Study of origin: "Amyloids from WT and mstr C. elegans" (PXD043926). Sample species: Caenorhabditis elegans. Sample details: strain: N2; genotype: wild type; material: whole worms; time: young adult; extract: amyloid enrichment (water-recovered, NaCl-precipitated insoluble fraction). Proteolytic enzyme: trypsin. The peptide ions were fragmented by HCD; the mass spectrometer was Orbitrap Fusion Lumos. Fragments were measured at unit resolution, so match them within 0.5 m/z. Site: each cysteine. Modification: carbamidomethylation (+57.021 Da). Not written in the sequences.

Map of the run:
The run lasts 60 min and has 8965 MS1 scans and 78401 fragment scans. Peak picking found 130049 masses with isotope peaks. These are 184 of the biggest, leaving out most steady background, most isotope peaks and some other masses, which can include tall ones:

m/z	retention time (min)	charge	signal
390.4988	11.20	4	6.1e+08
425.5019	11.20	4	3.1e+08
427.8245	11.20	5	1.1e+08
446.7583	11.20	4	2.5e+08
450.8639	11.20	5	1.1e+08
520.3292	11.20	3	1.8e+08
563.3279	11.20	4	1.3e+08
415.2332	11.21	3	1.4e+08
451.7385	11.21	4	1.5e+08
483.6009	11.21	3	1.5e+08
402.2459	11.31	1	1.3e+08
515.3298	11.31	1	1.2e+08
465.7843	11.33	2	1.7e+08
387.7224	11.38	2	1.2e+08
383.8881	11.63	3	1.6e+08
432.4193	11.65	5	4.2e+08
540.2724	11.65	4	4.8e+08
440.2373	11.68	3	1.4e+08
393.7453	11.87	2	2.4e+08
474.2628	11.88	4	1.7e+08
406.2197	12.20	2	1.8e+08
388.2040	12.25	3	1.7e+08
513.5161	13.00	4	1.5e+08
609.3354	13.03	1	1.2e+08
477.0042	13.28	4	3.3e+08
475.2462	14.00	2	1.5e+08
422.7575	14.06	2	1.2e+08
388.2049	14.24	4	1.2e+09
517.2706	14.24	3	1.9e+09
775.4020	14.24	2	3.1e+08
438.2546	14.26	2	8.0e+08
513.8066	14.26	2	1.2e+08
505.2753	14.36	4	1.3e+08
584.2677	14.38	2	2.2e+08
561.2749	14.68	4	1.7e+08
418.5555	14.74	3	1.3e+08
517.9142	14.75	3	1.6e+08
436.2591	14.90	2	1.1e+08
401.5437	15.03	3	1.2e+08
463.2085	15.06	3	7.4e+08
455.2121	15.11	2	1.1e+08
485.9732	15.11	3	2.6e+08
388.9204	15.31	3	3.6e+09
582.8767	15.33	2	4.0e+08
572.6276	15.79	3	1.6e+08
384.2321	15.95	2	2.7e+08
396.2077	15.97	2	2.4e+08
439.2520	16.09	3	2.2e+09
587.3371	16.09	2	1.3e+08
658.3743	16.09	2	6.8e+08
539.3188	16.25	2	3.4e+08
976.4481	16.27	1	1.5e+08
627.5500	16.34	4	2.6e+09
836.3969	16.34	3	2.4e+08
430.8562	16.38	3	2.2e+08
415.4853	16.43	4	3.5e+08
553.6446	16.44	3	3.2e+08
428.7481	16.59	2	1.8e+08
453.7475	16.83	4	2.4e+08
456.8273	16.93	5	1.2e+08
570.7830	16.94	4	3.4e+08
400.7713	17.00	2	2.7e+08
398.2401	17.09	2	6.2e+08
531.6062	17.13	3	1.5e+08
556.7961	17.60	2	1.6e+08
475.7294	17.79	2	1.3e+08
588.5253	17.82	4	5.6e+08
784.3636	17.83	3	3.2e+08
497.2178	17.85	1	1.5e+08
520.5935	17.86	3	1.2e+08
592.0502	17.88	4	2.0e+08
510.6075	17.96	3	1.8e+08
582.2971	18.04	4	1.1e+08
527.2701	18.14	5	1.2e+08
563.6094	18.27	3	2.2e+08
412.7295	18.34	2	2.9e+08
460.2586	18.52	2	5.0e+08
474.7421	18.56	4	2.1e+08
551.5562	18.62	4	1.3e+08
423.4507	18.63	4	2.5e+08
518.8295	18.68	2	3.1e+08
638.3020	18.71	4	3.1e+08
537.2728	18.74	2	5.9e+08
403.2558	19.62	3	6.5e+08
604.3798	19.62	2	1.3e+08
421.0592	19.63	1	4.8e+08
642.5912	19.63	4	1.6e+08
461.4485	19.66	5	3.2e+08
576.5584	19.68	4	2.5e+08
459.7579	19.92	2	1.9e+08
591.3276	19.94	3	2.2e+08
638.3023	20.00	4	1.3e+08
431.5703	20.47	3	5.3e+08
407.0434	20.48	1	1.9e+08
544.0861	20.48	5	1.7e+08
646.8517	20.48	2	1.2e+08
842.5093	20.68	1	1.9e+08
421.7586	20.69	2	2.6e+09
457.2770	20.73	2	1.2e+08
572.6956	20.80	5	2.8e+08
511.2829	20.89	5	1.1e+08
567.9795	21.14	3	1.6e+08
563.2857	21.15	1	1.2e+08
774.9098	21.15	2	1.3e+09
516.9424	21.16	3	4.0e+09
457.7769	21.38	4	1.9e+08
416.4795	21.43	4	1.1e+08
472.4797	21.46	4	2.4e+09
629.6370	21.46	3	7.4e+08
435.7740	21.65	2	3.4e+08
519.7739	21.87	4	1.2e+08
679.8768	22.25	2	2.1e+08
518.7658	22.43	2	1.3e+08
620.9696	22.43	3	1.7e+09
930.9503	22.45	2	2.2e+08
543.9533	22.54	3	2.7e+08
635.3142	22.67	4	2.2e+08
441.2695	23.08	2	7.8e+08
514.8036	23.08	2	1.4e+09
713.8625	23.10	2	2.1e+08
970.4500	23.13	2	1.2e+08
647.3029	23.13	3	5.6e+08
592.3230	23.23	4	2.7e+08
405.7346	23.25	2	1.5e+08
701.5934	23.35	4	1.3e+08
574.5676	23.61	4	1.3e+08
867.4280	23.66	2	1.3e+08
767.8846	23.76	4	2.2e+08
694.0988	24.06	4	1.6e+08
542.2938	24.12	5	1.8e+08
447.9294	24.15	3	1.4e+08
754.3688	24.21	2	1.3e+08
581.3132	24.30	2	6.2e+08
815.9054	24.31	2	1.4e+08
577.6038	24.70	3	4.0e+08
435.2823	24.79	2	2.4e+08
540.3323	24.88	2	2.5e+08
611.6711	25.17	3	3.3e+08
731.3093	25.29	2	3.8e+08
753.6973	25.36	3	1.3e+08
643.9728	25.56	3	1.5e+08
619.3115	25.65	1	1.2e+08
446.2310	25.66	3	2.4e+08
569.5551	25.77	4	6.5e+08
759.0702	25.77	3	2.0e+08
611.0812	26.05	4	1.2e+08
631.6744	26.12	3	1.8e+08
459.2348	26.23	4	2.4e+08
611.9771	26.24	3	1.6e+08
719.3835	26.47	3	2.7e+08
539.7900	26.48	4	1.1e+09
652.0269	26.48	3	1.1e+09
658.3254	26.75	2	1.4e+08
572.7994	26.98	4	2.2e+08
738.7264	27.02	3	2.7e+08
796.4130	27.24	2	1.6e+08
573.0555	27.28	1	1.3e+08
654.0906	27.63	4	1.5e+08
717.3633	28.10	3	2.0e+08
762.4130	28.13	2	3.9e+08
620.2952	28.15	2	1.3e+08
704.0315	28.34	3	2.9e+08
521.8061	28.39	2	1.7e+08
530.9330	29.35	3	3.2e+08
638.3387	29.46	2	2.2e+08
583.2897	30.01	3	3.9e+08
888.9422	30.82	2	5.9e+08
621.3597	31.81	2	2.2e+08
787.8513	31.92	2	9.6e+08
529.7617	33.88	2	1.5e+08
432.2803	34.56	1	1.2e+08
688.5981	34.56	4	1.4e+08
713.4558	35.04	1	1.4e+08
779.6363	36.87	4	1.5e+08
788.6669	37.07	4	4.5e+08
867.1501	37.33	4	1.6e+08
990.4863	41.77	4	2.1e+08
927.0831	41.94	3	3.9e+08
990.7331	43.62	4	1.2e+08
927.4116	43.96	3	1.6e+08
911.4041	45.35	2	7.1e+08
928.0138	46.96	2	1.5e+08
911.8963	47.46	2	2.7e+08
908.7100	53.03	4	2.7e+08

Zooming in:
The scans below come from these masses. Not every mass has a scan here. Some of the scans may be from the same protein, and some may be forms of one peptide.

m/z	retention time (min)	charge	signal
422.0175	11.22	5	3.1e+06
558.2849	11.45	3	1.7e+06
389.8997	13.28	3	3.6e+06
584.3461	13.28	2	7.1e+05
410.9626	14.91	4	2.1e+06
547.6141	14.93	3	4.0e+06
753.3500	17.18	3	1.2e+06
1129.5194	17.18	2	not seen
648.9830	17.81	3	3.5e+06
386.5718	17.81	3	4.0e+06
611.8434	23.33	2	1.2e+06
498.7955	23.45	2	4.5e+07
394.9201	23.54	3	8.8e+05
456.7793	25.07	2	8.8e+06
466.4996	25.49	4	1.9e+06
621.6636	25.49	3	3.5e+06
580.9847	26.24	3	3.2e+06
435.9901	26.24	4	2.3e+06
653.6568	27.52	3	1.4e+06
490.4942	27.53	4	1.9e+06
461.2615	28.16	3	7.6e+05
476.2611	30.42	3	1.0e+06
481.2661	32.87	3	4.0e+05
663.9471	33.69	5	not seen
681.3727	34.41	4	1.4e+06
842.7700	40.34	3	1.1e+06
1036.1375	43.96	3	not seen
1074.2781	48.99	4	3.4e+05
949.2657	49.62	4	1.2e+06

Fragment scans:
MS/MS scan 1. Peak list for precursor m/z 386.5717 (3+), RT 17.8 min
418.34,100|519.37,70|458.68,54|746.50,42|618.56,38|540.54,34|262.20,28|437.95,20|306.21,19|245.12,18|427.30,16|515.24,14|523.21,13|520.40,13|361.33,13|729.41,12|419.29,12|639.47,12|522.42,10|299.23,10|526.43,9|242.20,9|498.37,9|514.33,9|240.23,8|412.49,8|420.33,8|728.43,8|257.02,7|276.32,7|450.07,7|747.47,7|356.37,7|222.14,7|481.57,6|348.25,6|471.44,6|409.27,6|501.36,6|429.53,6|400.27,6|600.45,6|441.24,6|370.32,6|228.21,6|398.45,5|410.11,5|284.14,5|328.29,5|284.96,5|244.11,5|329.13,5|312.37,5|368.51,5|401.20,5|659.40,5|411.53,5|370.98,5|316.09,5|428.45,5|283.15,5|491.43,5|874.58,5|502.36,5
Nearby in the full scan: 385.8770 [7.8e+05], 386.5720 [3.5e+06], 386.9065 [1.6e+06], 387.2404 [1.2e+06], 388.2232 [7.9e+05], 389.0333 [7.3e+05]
Assignments:
ion	m/z
y2 +SR	262.20
y3 +V	361.33
y4 +G	418.34
y5 +T	519.37
y6 +V	618.56
y7 +Q	746.50
y8 +K	874.58
y8^2	437.95
y10^2 +GL	523.21
b4	412.49
b5 +Q	540.54
b6 +V	639.47
b7^2 +T	370.98
y2-17	245.12
y4-18	400.27
y5-18	501.36
y6-18	600.45
b5-18	522.42
y4 iso1	419.29
y5 iso1	520.40
y7 iso1	747.47
Peptide: LGLKQVTGVSR (near certain, 99%)

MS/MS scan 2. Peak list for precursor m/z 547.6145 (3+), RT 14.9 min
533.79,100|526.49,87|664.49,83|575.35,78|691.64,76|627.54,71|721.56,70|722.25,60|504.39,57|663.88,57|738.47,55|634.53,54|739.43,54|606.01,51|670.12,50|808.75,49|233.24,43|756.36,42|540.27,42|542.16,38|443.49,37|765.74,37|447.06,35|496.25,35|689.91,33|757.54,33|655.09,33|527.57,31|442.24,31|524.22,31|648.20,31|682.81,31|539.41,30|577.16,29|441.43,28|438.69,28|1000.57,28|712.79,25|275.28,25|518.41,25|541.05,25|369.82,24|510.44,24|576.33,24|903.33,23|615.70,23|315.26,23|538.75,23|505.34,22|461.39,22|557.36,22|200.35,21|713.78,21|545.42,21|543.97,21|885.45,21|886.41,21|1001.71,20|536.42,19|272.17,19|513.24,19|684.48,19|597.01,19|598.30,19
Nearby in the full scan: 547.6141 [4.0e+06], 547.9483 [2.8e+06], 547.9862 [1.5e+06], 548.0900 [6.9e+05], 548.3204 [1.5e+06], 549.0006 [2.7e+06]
Assignments:
ion	m/z
y2 +KK	275.28
y4 +TQ	504.39
y5 +A	575.35
y6 +Y	738.47
y7 +F	885.45
y7^2	443.49
y8 +D	1000.57
y10^2 +TQ	615.70
y11^2 +P	663.88
y12^2 +D	721.56
y13^3 +K	524.22
b2 +AK	200.35
b3 +D	315.26
b5 +PT	513.24
b7 +QD	756.36
b8 +F	903.33
b9^2 +Y	533.79
y5-18	557.36
b7-18^2 or y6^2	369.82
y4 iso1	505.34
y5 iso1	576.33
y8 iso1	1001.71
Peptide: AKDPTQDFYATQKK (near certain, 99%)

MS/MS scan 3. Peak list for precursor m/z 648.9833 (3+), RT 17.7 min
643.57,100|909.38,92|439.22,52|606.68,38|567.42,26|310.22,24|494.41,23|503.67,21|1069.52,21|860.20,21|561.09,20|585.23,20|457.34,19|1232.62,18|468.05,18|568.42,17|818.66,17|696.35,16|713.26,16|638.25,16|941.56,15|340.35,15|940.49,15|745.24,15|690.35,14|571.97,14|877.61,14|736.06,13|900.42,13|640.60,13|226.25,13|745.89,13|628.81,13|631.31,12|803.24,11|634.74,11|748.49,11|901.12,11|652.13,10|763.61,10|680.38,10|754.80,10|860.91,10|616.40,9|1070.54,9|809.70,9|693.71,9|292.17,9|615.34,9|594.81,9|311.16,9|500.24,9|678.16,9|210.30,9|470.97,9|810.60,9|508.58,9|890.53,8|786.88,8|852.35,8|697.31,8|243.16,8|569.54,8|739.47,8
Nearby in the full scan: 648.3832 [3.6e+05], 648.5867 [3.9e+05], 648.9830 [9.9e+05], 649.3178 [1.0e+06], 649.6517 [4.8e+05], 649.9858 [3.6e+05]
Assignments:
ion	m/z
y2 +YK	310.22
y3 +F	457.34
y4 +Q	585.23
y5 +K	713.26
y7^2 +EY	503.67
y8^2 +D	561.09
y11^2 +VEE	739.47
y14^2 +PNQ	909.38
y14^3	606.68
b2 +KP	226.25
b3 +N	340.35
b6 +QVE	696.35
b8 +ED	940.49
b8^2	470.97
b9 +E	1069.52
b10 +Y	1232.62
b12^2 +KQ	745.24
b13^2 +F	818.66
y2-18	292.17
b12-18^2	736.06
y3-18 or y6^2	439.22
b5 or y4-18	567.42
b6 iso1	697.31
b9 iso1	1070.54
Peptide: KPNQVEEDEYKQFYK (near certain, 99%)

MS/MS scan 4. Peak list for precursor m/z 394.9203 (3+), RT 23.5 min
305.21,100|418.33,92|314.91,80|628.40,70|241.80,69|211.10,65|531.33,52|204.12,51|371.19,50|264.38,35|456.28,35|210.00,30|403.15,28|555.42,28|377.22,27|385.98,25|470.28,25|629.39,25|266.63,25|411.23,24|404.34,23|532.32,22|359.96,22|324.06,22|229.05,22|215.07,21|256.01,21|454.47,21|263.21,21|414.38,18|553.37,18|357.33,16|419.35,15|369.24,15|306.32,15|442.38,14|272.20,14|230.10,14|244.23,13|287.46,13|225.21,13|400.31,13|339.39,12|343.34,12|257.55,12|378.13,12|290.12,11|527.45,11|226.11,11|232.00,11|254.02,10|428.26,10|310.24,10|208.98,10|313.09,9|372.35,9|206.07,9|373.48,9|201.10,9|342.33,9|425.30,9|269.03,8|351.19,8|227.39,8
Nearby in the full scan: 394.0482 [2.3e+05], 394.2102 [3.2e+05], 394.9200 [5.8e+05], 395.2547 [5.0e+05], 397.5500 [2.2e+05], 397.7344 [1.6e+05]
Assignments:
ion	m/z
y2 +GK	204.12
y3 +T	305.21
y4 +I	418.33
y5 +I	531.33
y6 +P	628.40
y6^2	314.91
b4	456.28
b5 +V	555.42
b2-17	225.21
y4 iso1	419.35
y5 iso1	532.32
y6 iso1	629.39
Peptide: IKDVVPIITGK (near certain, 99%)

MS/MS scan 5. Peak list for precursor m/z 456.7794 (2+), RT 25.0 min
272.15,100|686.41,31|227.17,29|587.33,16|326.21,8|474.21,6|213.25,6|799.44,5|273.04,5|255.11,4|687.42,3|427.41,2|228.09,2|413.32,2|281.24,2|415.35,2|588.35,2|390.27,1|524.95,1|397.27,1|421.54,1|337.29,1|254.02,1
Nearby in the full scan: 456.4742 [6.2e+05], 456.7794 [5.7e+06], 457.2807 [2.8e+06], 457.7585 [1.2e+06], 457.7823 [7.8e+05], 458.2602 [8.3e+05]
Assignments:
ion	m/z
y2 +PR	272.15
y4 +SD	474.21
y5 +I	587.33
y6 +V	686.41
y7 +L	799.44
b2 +LL	227.17
b3 +V	326.21
y2-17	255.11
y5 iso1	588.35
y6 iso1	687.42
Peptide: LLVISDPR (near certain, 99%)

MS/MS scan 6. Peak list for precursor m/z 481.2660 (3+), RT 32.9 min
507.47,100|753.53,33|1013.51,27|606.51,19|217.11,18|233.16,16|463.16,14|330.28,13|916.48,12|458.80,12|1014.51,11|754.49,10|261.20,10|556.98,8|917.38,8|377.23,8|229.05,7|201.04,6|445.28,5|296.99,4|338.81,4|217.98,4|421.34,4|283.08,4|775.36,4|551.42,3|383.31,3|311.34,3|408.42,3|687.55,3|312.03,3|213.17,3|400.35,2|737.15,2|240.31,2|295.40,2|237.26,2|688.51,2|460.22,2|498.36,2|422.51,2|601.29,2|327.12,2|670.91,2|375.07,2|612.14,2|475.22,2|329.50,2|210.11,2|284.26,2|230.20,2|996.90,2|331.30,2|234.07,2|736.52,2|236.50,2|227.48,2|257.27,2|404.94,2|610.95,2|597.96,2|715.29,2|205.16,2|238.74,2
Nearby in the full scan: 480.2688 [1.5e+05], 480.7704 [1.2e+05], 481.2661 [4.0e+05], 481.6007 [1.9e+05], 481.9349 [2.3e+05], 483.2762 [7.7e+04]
Assignments:
ion	m/z
y3 +FVR	421.34
y5 +GK	606.51
y6 +F	753.53
y6^2	377.23
y7 +Y	916.48
y7^2	458.80
y8 +P	1013.51
y8^2	507.47
y9^2 +V	556.98
y11^2 +DL	670.91
b2 +TD	217.11
b3 +L	330.28
y6 iso1	754.49
y7 iso1	917.38
y8 iso1	1014.51
Peptide: TDLVPYFGKFVR (near certain, 99%)

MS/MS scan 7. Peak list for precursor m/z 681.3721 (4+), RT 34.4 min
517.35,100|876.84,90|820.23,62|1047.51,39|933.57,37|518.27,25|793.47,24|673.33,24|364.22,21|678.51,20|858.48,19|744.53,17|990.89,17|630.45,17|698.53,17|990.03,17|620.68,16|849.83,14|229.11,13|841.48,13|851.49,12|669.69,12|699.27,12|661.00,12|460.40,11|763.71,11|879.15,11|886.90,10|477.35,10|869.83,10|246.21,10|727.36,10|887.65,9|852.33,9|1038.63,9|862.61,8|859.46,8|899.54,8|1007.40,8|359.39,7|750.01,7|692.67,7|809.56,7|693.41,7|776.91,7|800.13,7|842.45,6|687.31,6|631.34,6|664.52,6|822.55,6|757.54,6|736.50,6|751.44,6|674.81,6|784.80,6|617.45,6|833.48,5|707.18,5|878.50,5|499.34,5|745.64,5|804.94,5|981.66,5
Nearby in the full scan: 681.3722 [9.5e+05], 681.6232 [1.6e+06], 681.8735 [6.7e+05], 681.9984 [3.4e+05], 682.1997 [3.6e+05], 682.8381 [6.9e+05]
Assignments:
ion	m/z
y2 +AR	246.21
y3 +I	359.39
y4 +T	460.40
y5 +G	517.35
y6 +L	630.45
y7 +N	744.53
y8 +N	858.48
y12^2	664.52
y16^2	886.90
b3 +LLH	364.22
b4 +I	477.35
b6 +TD	693.41
b8 +TG	851.49
b12^2	620.68
b13^2 +R	698.53
b15^2 +QD	820.23
b16^2 +L	876.84
b18^2 +IN	990.03
b19^2 +N	1047.51
y5-18	499.34
y8-17	841.48
b8-18	833.48
y5 iso1	518.27
y6 iso1	631.34
y7 iso1	745.64
y8-17 iso1	842.45
y8 iso1	859.46
Peptide: LLHITDTGVGMTRQDLINNLGTIAR (near certain, 99%)

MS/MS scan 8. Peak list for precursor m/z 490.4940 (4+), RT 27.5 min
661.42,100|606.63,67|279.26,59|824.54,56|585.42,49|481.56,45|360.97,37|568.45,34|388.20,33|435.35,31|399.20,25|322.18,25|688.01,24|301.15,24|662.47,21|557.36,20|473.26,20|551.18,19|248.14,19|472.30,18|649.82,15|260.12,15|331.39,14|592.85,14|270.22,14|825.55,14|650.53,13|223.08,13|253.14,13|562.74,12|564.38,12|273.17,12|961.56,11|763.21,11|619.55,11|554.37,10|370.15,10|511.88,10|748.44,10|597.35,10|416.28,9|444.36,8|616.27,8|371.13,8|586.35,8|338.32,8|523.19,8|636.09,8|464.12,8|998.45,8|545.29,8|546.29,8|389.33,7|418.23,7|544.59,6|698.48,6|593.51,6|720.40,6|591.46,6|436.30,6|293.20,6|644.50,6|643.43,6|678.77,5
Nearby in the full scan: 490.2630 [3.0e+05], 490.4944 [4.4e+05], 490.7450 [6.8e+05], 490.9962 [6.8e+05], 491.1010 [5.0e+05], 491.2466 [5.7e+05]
Assignments:
ion	m/z
y2 +FR	322.18
y3 +L	435.35
y4 +E	564.38
y5 +P	661.42
y5^2	331.39
y6 +Y	824.54
y7 +H	961.56
y7^2	481.56
y8^2 +Y	562.74
y9^2 +S	606.63
y10^2 +Y	688.01
y13^3 +REW	616.27
b2 +IR	270.22
b3 +E	399.20
b4 +W	585.42
b4^2	293.20
b5 +Y	748.44
b7 +SY	998.45
b8^2 +H	568.45
b9^2 +Y	649.82
b10^2 +P	698.48
b11^2 +E	763.21
y5-18	643.43
y5-17	644.50
b2-17	253.14
a4	557.36
a5	720.40
y3 iso1	436.30
b4 iso1	586.35
y5 iso1	662.47
y6 iso1	825.55
Peptide: IREWYSYHYPELFR (near certain, 99%)

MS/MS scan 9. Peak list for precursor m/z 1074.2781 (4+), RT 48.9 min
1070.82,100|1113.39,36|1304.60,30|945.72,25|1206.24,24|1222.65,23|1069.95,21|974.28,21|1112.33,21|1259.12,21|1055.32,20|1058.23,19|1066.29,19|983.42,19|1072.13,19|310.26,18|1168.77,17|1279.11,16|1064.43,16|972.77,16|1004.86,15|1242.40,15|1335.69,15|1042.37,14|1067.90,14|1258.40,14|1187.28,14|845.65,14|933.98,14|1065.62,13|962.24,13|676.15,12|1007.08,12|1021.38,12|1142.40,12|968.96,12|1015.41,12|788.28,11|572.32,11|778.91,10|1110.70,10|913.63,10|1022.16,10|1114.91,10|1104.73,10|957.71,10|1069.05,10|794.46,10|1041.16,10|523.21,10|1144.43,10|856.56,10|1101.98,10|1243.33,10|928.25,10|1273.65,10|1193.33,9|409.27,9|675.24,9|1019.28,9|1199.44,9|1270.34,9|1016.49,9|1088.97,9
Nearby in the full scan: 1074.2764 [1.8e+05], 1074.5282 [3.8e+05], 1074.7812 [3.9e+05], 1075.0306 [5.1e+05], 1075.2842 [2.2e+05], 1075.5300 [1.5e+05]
Assignments:
ion	m/z
y2 +YK	310.26
y3 +V	409.27
y4 +Y	572.32
b6	523.21
b9 +SAL	794.46
Peptide: (+42.01)-SGGAAHSALTEEDVMKLLATQAHLGSTNLNFQMQQYVYK (very likely, 90%)

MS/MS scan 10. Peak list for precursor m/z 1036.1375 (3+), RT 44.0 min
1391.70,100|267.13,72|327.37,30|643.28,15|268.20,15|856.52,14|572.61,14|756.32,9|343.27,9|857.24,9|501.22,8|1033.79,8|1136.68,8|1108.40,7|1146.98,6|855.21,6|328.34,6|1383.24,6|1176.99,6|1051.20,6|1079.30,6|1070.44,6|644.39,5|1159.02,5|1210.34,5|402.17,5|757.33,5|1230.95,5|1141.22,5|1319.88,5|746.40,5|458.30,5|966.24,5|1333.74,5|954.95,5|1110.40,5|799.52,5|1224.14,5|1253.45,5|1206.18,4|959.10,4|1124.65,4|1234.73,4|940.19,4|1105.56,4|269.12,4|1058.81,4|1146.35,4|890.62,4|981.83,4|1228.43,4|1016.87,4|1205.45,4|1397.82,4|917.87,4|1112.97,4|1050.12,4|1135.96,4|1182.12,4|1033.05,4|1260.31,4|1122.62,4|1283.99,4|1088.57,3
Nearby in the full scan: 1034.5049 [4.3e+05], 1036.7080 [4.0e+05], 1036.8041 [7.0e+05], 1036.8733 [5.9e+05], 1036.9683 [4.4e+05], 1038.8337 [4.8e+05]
Assignments: none
Peptide: unassigned

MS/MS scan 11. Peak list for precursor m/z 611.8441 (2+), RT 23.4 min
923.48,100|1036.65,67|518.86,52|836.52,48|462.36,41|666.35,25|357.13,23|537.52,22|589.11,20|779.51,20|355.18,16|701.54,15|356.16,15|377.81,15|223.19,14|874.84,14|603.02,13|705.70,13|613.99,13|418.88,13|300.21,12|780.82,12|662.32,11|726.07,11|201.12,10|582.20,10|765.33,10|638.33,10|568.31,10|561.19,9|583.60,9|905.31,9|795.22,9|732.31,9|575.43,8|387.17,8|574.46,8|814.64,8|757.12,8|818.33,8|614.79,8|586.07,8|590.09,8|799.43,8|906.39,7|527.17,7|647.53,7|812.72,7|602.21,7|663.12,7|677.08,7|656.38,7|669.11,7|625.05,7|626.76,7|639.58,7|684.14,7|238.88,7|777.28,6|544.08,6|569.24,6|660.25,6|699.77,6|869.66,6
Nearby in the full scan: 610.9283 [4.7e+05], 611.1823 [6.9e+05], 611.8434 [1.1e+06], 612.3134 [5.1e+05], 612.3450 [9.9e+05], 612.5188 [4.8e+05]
Assignments:
ion	m/z
y5	666.35
y6 +L	779.51
y7 +G	836.52
y7^2	418.88
y8 +S	923.48
y8^2	462.36
y9 +I	1036.65
y9^2	518.86
y10^2 +V	568.31
b3 +SVI	300.21
b4 +S	387.17
p-18^2	603.02
Peptide: SVISGLESFRK (near certain, 99%)

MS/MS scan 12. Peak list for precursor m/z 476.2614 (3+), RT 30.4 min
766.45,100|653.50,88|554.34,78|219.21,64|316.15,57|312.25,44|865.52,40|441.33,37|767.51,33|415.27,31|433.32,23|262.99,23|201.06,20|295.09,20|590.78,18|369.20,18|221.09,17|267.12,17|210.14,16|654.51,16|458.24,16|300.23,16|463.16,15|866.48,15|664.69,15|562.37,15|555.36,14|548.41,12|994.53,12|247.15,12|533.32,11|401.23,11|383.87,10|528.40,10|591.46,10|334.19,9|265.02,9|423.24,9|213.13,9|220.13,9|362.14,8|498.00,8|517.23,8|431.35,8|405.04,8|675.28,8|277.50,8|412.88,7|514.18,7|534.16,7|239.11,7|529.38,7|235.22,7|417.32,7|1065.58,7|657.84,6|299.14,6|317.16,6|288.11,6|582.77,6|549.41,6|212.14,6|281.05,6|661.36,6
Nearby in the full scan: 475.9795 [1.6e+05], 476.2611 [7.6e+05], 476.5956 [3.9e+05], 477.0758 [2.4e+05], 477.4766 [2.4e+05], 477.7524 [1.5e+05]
Assignments:
ion	m/z
y2 +HR	312.25
y3 +E	441.33
y4 +L	554.34
y5 +V	653.50
y6 +L	766.45
y6^2	383.87
y7 +V	865.52
y8 +E	994.53
y8^2	498.00
y9 +A	1065.58
y9^2	533.32
y10^2 +D	590.78
y11^2 +F	664.69
b2 +VF	247.15
b3 +D	362.14
b5 +AE	562.37
b6 +V	661.36
y3-18	423.24
b4-18	415.27
a2	219.21
a3	334.19
b4 or y7^2	433.32
y4 iso1	555.36
y5 iso1	654.51
y6 iso1	767.51
y7 iso1	866.48
Peptide: VFDAEVLVLEHR (near certain, 99%)

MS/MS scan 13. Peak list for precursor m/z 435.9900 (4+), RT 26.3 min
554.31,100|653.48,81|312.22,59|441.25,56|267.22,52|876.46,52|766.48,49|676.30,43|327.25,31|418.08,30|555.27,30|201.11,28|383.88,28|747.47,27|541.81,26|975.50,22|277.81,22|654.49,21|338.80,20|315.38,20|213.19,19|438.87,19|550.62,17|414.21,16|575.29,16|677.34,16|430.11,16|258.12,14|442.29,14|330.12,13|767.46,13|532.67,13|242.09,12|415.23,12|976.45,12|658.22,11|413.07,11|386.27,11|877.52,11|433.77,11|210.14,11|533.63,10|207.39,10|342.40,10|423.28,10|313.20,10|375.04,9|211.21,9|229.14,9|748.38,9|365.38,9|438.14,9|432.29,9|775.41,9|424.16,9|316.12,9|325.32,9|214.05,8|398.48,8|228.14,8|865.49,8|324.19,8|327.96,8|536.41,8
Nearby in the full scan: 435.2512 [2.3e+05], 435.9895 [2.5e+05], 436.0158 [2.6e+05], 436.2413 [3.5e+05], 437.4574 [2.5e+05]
Relative to scan 12, the neutral mass is about 314.17 Da heavier. The peaks in common include scan 12's y2, y3, y4, y5, y6, y6^2 and y7. Shifted by that mass: that scan's b3 to 676.30 (b6 here), b5 to 876.46 (b8 here), b6 to 975.50 (b9 here).
Assignments:
ion	m/z
y2 +HR	312.22
y3 +E	441.25
y4 +L	554.31
y4^2	277.81
y5 +V	653.48
y5^2	327.25
y6 +L	766.48
y6^2	383.88
y7 +V	865.49
b4	414.21
b6 +FD	676.30
b6^2	338.80
b7 +A	747.47
b8 +E	876.46
b8^2	438.87
b9 +V	975.50
y3-18	423.28
b7-18^2	365.38
a4	386.27
y3 iso1	442.29
y4 iso1	555.27
y5 iso1	654.49
b6 iso1	677.34
b7 iso1	748.38
y6 iso1	767.46
b8 iso1	877.52
b9 iso1	976.45
Peptide: TGRVFDAEVLVLEHR (near certain, 99%)

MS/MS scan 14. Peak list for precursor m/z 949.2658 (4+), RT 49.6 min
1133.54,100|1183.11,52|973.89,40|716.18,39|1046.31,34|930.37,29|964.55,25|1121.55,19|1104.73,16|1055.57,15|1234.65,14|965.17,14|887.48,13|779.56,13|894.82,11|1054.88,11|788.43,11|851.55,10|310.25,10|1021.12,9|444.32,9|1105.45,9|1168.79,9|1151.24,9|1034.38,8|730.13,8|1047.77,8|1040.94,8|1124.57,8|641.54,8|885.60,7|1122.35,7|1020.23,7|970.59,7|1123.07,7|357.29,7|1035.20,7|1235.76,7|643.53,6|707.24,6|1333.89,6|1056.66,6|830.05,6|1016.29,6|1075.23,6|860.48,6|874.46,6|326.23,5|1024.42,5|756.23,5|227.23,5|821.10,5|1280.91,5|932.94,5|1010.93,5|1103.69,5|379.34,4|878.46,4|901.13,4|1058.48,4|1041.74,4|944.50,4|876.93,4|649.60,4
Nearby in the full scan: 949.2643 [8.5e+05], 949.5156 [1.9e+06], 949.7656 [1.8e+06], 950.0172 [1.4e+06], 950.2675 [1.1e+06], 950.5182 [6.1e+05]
Assignments:
ion	m/z
y3 +PLK	357.29
y4 +S	444.32
y7 +NTE	788.43
y8 +V	887.48
y10 +SF	1121.55
y11 +I	1234.65
y13^2 +PV	716.18
y22^2	1168.79
b2 +LL	227.23
b3 +V	326.23
b14^2	779.56
b15^2 +T	830.05
b16^2 +E	894.82
b18^2 +AS	973.89
b19^2 +Y	1054.88
b21^2 +VG	1133.54
b22^2 +V	1183.11
b24^2 +PV	1280.91
b18-18^2	964.55
b20^2 or b10-18	1104.73
y32-18^3 or y32-17^3	1151.24
y11 iso1	1235.76
Peptide: LLVISDPRIDHQAVTEASYVGVPVISFVNTESPLK (near certain, 99%)

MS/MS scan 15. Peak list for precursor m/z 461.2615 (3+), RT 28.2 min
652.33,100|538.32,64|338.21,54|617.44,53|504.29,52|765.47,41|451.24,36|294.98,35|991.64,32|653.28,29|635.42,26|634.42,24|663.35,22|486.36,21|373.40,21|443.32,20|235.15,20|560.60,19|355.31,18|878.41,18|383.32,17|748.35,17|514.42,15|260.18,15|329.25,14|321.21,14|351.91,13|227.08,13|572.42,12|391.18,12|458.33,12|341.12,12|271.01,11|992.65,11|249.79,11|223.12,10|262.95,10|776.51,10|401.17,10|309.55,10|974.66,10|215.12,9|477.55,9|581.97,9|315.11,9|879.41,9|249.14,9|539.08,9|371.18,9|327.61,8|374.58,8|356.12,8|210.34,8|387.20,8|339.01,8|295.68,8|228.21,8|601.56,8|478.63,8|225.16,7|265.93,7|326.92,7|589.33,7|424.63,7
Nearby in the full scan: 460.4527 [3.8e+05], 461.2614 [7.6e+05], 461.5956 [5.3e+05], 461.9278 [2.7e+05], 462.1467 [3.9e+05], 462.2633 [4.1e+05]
Assignments:
ion	m/z
y2 +YR	338.21
y3 +L	451.24
y4 +S	538.32
y5 +N	652.33
y5^2	326.92
y6 +I	765.47
y6^2	383.32
y8 +LI	991.64
y9^2 +K	560.60
b3 +MMK	391.18
b4 +L	504.29
b5 +I	617.44
b5^2	309.55
y2-17	321.21
a2	235.15
a5	589.33
y5 iso1	653.28
y8 iso1	992.65
Peptide: MMKLIINSLYR (near certain, 99%)

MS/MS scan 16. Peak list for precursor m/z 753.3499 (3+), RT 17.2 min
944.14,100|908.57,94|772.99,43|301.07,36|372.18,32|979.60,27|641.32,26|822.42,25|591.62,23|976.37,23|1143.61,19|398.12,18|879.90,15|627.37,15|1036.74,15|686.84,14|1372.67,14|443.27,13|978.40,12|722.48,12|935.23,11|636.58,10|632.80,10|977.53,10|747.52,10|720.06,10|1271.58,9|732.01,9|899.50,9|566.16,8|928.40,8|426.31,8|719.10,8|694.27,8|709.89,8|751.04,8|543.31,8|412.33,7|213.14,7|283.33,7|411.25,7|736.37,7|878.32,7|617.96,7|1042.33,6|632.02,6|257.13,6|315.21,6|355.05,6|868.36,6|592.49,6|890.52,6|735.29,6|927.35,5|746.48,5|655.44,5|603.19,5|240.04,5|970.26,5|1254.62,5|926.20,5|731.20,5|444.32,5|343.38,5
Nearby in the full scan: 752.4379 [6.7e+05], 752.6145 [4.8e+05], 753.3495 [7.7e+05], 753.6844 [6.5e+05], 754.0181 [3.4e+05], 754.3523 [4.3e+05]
Assignments:
ion	m/z
y5	566.16
y6 +K	694.27
y8 +AY	928.40
y10 +TN	1143.61
y11 +Q	1271.58
y11^2	636.58
y12 +T	1372.67
y12^2	686.84
y13^2 +A	722.48
y14^2 +T	772.99
y15^2 +V	822.42
y16^2 +D	879.90
y17^2 +G	908.57
y18^2 +A	944.14
y19^2 +A	979.60
y20^2 +N	1036.74
b3 +DAN	301.07
b4 +A	372.18
b5 +A	443.27
y11-17	1254.62
y11-18^2	627.37
y17-18^2	899.50
b4-17	355.05
b10-18	868.36
p-18^3	747.52
b5 iso1	444.32
Peptide: DANAAGDVTATQTNAYKCSTAK (near certain, 99%)

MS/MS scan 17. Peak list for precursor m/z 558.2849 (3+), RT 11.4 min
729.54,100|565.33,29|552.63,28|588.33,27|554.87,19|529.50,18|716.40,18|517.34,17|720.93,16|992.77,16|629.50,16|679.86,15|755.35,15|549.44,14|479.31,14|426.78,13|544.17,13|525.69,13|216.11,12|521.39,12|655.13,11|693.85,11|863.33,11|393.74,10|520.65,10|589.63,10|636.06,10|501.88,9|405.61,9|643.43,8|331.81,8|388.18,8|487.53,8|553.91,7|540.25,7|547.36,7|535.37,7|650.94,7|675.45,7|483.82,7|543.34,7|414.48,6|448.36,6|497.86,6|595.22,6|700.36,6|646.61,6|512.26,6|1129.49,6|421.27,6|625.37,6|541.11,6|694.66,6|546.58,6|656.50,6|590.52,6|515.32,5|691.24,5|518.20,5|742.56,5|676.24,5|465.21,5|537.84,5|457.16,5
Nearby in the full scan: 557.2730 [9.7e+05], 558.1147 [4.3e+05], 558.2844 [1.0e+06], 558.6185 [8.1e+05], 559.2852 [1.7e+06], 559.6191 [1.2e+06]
Assignments:
ion	m/z
y3 +VNR	388.18
y4 +E	517.34
y5 +A	588.33
y6 +Q	716.40
y7 +F	863.33
y9 +HE	1129.49
y9^2	565.33
y10^2 +K	629.50
y11^2 +E	693.85
y12^2 +A	729.54
y13^3 +K	529.50
b2 +SK	216.11
b5 +AEK	544.17
b7^2 +HE	405.61
b8^2 +F	479.31
b9^2 +Q	543.34
b11^2 +AE	643.43
p-18^3	552.63
y4 iso1	518.20
Peptide: SKAEKHEFQAEVNR (near certain, 99%)

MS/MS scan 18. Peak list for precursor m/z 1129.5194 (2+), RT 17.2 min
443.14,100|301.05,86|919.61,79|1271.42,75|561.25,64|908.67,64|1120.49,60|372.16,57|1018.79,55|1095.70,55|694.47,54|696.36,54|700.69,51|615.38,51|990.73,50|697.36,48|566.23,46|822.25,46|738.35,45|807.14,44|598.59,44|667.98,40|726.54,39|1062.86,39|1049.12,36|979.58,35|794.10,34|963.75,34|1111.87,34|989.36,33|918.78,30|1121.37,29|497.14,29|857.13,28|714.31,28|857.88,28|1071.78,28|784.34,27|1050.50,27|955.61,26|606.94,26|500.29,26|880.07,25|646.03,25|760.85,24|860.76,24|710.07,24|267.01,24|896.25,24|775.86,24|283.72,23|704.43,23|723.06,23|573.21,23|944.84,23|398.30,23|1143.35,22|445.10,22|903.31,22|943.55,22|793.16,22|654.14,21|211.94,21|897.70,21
The same neutral mass as scan 16, at another charge and at about the same time. Shared peaks include scan 16's b4, b5, y5, y6, y11, y16^2, y17^2 and y19^2.
Assignments:
ion	m/z
y5	566.23
y6 +K	694.47
y11	1271.42
y16^2	880.07
y17^2 +G	908.67
y19^2 +AA	979.58
b3 +DAN	301.05
b4 +A	372.16
b5 +A	443.14
b6 +G	500.29
b8 +DV	714.31
b8-18	696.36
p-18^2	1120.49
Peptide: DANAAGDVTATQTNAYKCSTAK (near certain, 99%)

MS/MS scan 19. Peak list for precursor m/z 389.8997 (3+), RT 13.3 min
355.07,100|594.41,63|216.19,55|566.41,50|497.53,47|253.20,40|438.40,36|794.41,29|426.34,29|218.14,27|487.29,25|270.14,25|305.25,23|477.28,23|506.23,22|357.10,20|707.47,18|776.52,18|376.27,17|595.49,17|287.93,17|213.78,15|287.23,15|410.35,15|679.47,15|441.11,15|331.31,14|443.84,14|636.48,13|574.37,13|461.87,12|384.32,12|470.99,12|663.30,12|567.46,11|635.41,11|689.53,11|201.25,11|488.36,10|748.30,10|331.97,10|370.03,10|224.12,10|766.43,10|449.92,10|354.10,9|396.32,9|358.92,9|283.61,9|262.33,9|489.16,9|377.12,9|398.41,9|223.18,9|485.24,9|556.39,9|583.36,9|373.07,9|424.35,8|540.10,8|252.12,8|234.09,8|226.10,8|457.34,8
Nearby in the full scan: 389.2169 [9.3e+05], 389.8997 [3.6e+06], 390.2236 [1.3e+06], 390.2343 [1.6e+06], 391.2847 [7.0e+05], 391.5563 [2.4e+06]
Assignments:
ion	m/z
y2 +KA	218.14
y3 +S	305.25
y4 +A	376.27
y5 +T	477.28
y6 +P	574.37
y6^2	287.93
y9^2 +RPA	449.92
b3 +GVI	270.14
b4 +R	426.34
b4^2	213.78
b5^2 +P	262.33
b6 +A	594.41
b11^2	540.10
y3-18	287.23
y10-18^2	497.53
b6 iso1	595.49
Peptide: GVIRPAPTASKA (near certain, 99%)

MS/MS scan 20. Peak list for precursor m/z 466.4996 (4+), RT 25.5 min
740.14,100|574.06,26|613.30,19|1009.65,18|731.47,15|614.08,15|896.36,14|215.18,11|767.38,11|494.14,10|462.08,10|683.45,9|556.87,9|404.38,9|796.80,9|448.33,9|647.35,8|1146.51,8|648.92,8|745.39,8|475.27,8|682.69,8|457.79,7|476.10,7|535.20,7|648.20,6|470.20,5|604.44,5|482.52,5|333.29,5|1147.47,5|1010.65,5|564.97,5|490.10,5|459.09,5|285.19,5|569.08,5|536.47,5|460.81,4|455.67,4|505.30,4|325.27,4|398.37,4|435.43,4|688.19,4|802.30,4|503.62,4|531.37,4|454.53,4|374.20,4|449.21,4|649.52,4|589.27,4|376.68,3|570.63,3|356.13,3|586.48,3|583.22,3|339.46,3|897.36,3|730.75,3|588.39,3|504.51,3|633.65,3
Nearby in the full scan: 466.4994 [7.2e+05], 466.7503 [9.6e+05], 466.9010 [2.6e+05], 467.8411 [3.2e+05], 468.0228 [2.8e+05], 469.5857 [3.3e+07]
Assignments:
ion	m/z
y3 +AKR	374.20
y4 +T	475.27
y5 +E	604.44
y6 +Y	767.38
y7 +E	896.36
y8 +L	1009.65
y8^2	505.30
y9 +H	1146.51
y9^2	574.06
y10^2 +F	647.35
y12^2 +NA	740.14
y13^2 +I	796.80
b13^2	745.39
y2-18	285.19
p-18^4	462.08
y7 iso1	897.36
y8 iso1	1010.65
y9 iso1	1147.47
Peptide: GITINAFHLEYETAKR (near certain, 99%)

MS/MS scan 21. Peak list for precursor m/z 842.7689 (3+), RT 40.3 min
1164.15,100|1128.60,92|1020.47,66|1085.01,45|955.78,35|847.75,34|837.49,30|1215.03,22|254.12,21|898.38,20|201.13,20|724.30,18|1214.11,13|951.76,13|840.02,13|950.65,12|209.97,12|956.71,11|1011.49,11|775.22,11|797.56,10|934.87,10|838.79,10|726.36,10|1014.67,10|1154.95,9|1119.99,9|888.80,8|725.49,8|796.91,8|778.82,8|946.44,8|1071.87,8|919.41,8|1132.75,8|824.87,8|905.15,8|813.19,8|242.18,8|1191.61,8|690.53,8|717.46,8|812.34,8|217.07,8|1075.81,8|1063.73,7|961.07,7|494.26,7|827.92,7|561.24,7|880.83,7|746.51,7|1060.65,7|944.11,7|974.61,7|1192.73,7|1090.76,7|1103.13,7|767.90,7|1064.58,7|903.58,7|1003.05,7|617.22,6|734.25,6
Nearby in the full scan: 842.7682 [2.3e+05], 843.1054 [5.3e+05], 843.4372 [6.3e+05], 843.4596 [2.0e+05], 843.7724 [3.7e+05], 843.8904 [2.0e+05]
Assignments:
ion	m/z
y5	561.24
y6 +E	690.53
y7 +F	837.49
y8 +L	950.65
y9 +L	1063.73
y10 +K	1191.61
y13^2 +STA	726.36
y15^2 +AA	796.91
y16^2 +T	847.75
y17^2 +T	898.38
y18^2 +D	955.78
y19^2 +E	1020.47
y20^2 +E	1085.01
y23^2 +TAS	1214.11
b2 +VT	201.13
b6	617.22
b18^2	919.41
y16-18^2	838.79
y20-18^2	1075.81
b3-18	254.12
b19-18^2	974.61
b21-18^2	1060.65
y10 iso1	1192.73
Peptide: VTASEEDTTAASTAKLLFETATLR (near certain, 99%)

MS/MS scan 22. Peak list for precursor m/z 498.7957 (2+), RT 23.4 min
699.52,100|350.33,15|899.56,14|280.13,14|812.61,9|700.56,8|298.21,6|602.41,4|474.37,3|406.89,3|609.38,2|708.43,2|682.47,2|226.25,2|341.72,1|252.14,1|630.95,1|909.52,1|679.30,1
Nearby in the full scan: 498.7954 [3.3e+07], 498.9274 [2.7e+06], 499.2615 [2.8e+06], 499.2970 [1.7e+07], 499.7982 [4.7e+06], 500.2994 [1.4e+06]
Assignments:
ion	m/z
y4	474.37
y5 +K	602.41
y6 +P	699.52
y6^2	350.33
y8 +TV	899.56
b3 +PTV	298.21
y6-17	682.47
b3-18	280.13
y6 iso1	700.56
Peptide: PTVPKADIR (very likely, 85%)

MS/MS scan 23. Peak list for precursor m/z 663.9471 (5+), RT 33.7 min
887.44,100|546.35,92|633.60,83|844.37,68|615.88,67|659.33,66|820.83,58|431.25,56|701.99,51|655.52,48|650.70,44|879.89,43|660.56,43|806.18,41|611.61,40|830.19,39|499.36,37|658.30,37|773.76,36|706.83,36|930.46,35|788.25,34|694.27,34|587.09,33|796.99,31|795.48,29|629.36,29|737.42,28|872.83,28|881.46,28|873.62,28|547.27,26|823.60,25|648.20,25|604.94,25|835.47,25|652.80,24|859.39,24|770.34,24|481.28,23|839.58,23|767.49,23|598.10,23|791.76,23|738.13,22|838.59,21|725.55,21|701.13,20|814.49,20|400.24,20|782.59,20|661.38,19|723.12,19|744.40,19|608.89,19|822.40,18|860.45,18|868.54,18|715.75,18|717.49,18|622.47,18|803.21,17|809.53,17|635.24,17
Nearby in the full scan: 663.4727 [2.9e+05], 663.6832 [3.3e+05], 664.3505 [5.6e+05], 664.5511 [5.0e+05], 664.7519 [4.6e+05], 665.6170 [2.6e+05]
Assignments:
ion	m/z
y7	773.76
y15^2	879.89
Peptide: DTIFKYQDGYILVEDLEEWLALGLITEK picked at isotope +1 (likely, 80%)

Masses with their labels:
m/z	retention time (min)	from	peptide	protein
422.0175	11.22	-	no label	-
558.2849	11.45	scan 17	SKAEKHEFQAEVNR	enpl-1
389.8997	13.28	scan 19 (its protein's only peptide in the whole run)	GVIRPAPTASKA	stt-3 (rests on one peptide)
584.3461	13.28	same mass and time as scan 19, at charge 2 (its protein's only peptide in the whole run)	GVIRPAPTASKA	stt-3 (rests on one peptide)
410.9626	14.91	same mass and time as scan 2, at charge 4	AKDPTQDFYATQKK	enpl-1
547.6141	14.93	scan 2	AKDPTQDFYATQKK	enpl-1
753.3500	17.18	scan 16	DANAAGDVTATQTNAYKCSTAK	lmp-1
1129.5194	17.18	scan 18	DANAAGDVTATQTNAYKCSTAK	lmp-1
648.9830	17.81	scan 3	KPNQVEEDEYKQFYK	enpl-1
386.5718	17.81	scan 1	LGLKQVTGVSR	icd-2
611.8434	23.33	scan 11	SVISGLESFRK	tufm-1
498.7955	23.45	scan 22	PTVPKADIR	-
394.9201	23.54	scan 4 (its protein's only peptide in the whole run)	IKDVVPIITGK	Transmembrane protein (Q19393) (rests on one peptide)
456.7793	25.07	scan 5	LLVISDPR	rps-0
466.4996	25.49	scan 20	GITINAFHLEYETAKR	tufm-1
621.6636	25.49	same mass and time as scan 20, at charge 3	GITINAFHLEYETAKR	tufm-1
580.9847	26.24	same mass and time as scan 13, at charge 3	TGRVFDAEVLVLEHR	erfa-3
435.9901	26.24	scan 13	TGRVFDAEVLVLEHR	erfa-3
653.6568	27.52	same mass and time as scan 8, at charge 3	IREWYSYHYPELFR	nol-56
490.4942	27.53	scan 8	IREWYSYHYPELFR	nol-56
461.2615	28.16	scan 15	MMKLIINSLYR	enpl-1
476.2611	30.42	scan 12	VFDAEVLVLEHR	erfa-3
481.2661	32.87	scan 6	TDLVPYFGKFVR	lmp-1
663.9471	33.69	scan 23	DTIFKYQDGYILVEDLEEWLALGLITEK picked at isotope +1 (uncertain)	-
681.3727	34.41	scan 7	LLHITDTGVGMTRQDLINNLGTIAR	enpl-1
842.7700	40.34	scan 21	VTASEEDTTAASTAKLLFETATLR	enpl-1
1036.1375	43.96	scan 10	no label	-
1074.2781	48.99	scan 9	(+42.01)-SGGAAHSALTEEDVMKLLATQAHLGSTNLNFQMQQYVYK	rps-0
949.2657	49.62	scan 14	LLVISDPRIDHQAVTEASYVGVPVISFVNTESPLK	rps-0

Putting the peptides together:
- Scans 2, 3, 7, 15, 17 and 21: 6 peptides of Endoplasmin homolog (enpl-1, Q22235). These scans cover residues 59-83, 132-156, 325-339, 647-660 and 678-701 of its 760 residues.
- Scans 5, 9 and 14: 3 peptides of Small ribosomal subunit protein uS2 (rps-0, P46769). These scans cover residues 2-40 and 121-155 of its 276 residues.
- Scans 6, 16 and 18: 2 peptides of LAMP family protein lmp-1 (lmp-1, Q11117). These scans cover residues 124-157 of its 237 residues.
- Scans 11 and 20: 2 peptides of Elongation factor Tu, mitochondrial (tufm-1, G5ECM6). These scans cover residues 98-113 and 299-309 of its 496 residues.
- Scans 12 and 13: 2 peptides of Tr-type G domain-containing protein (erfa-3, O45622). These scans cover residues 427-441 of its 532 residues.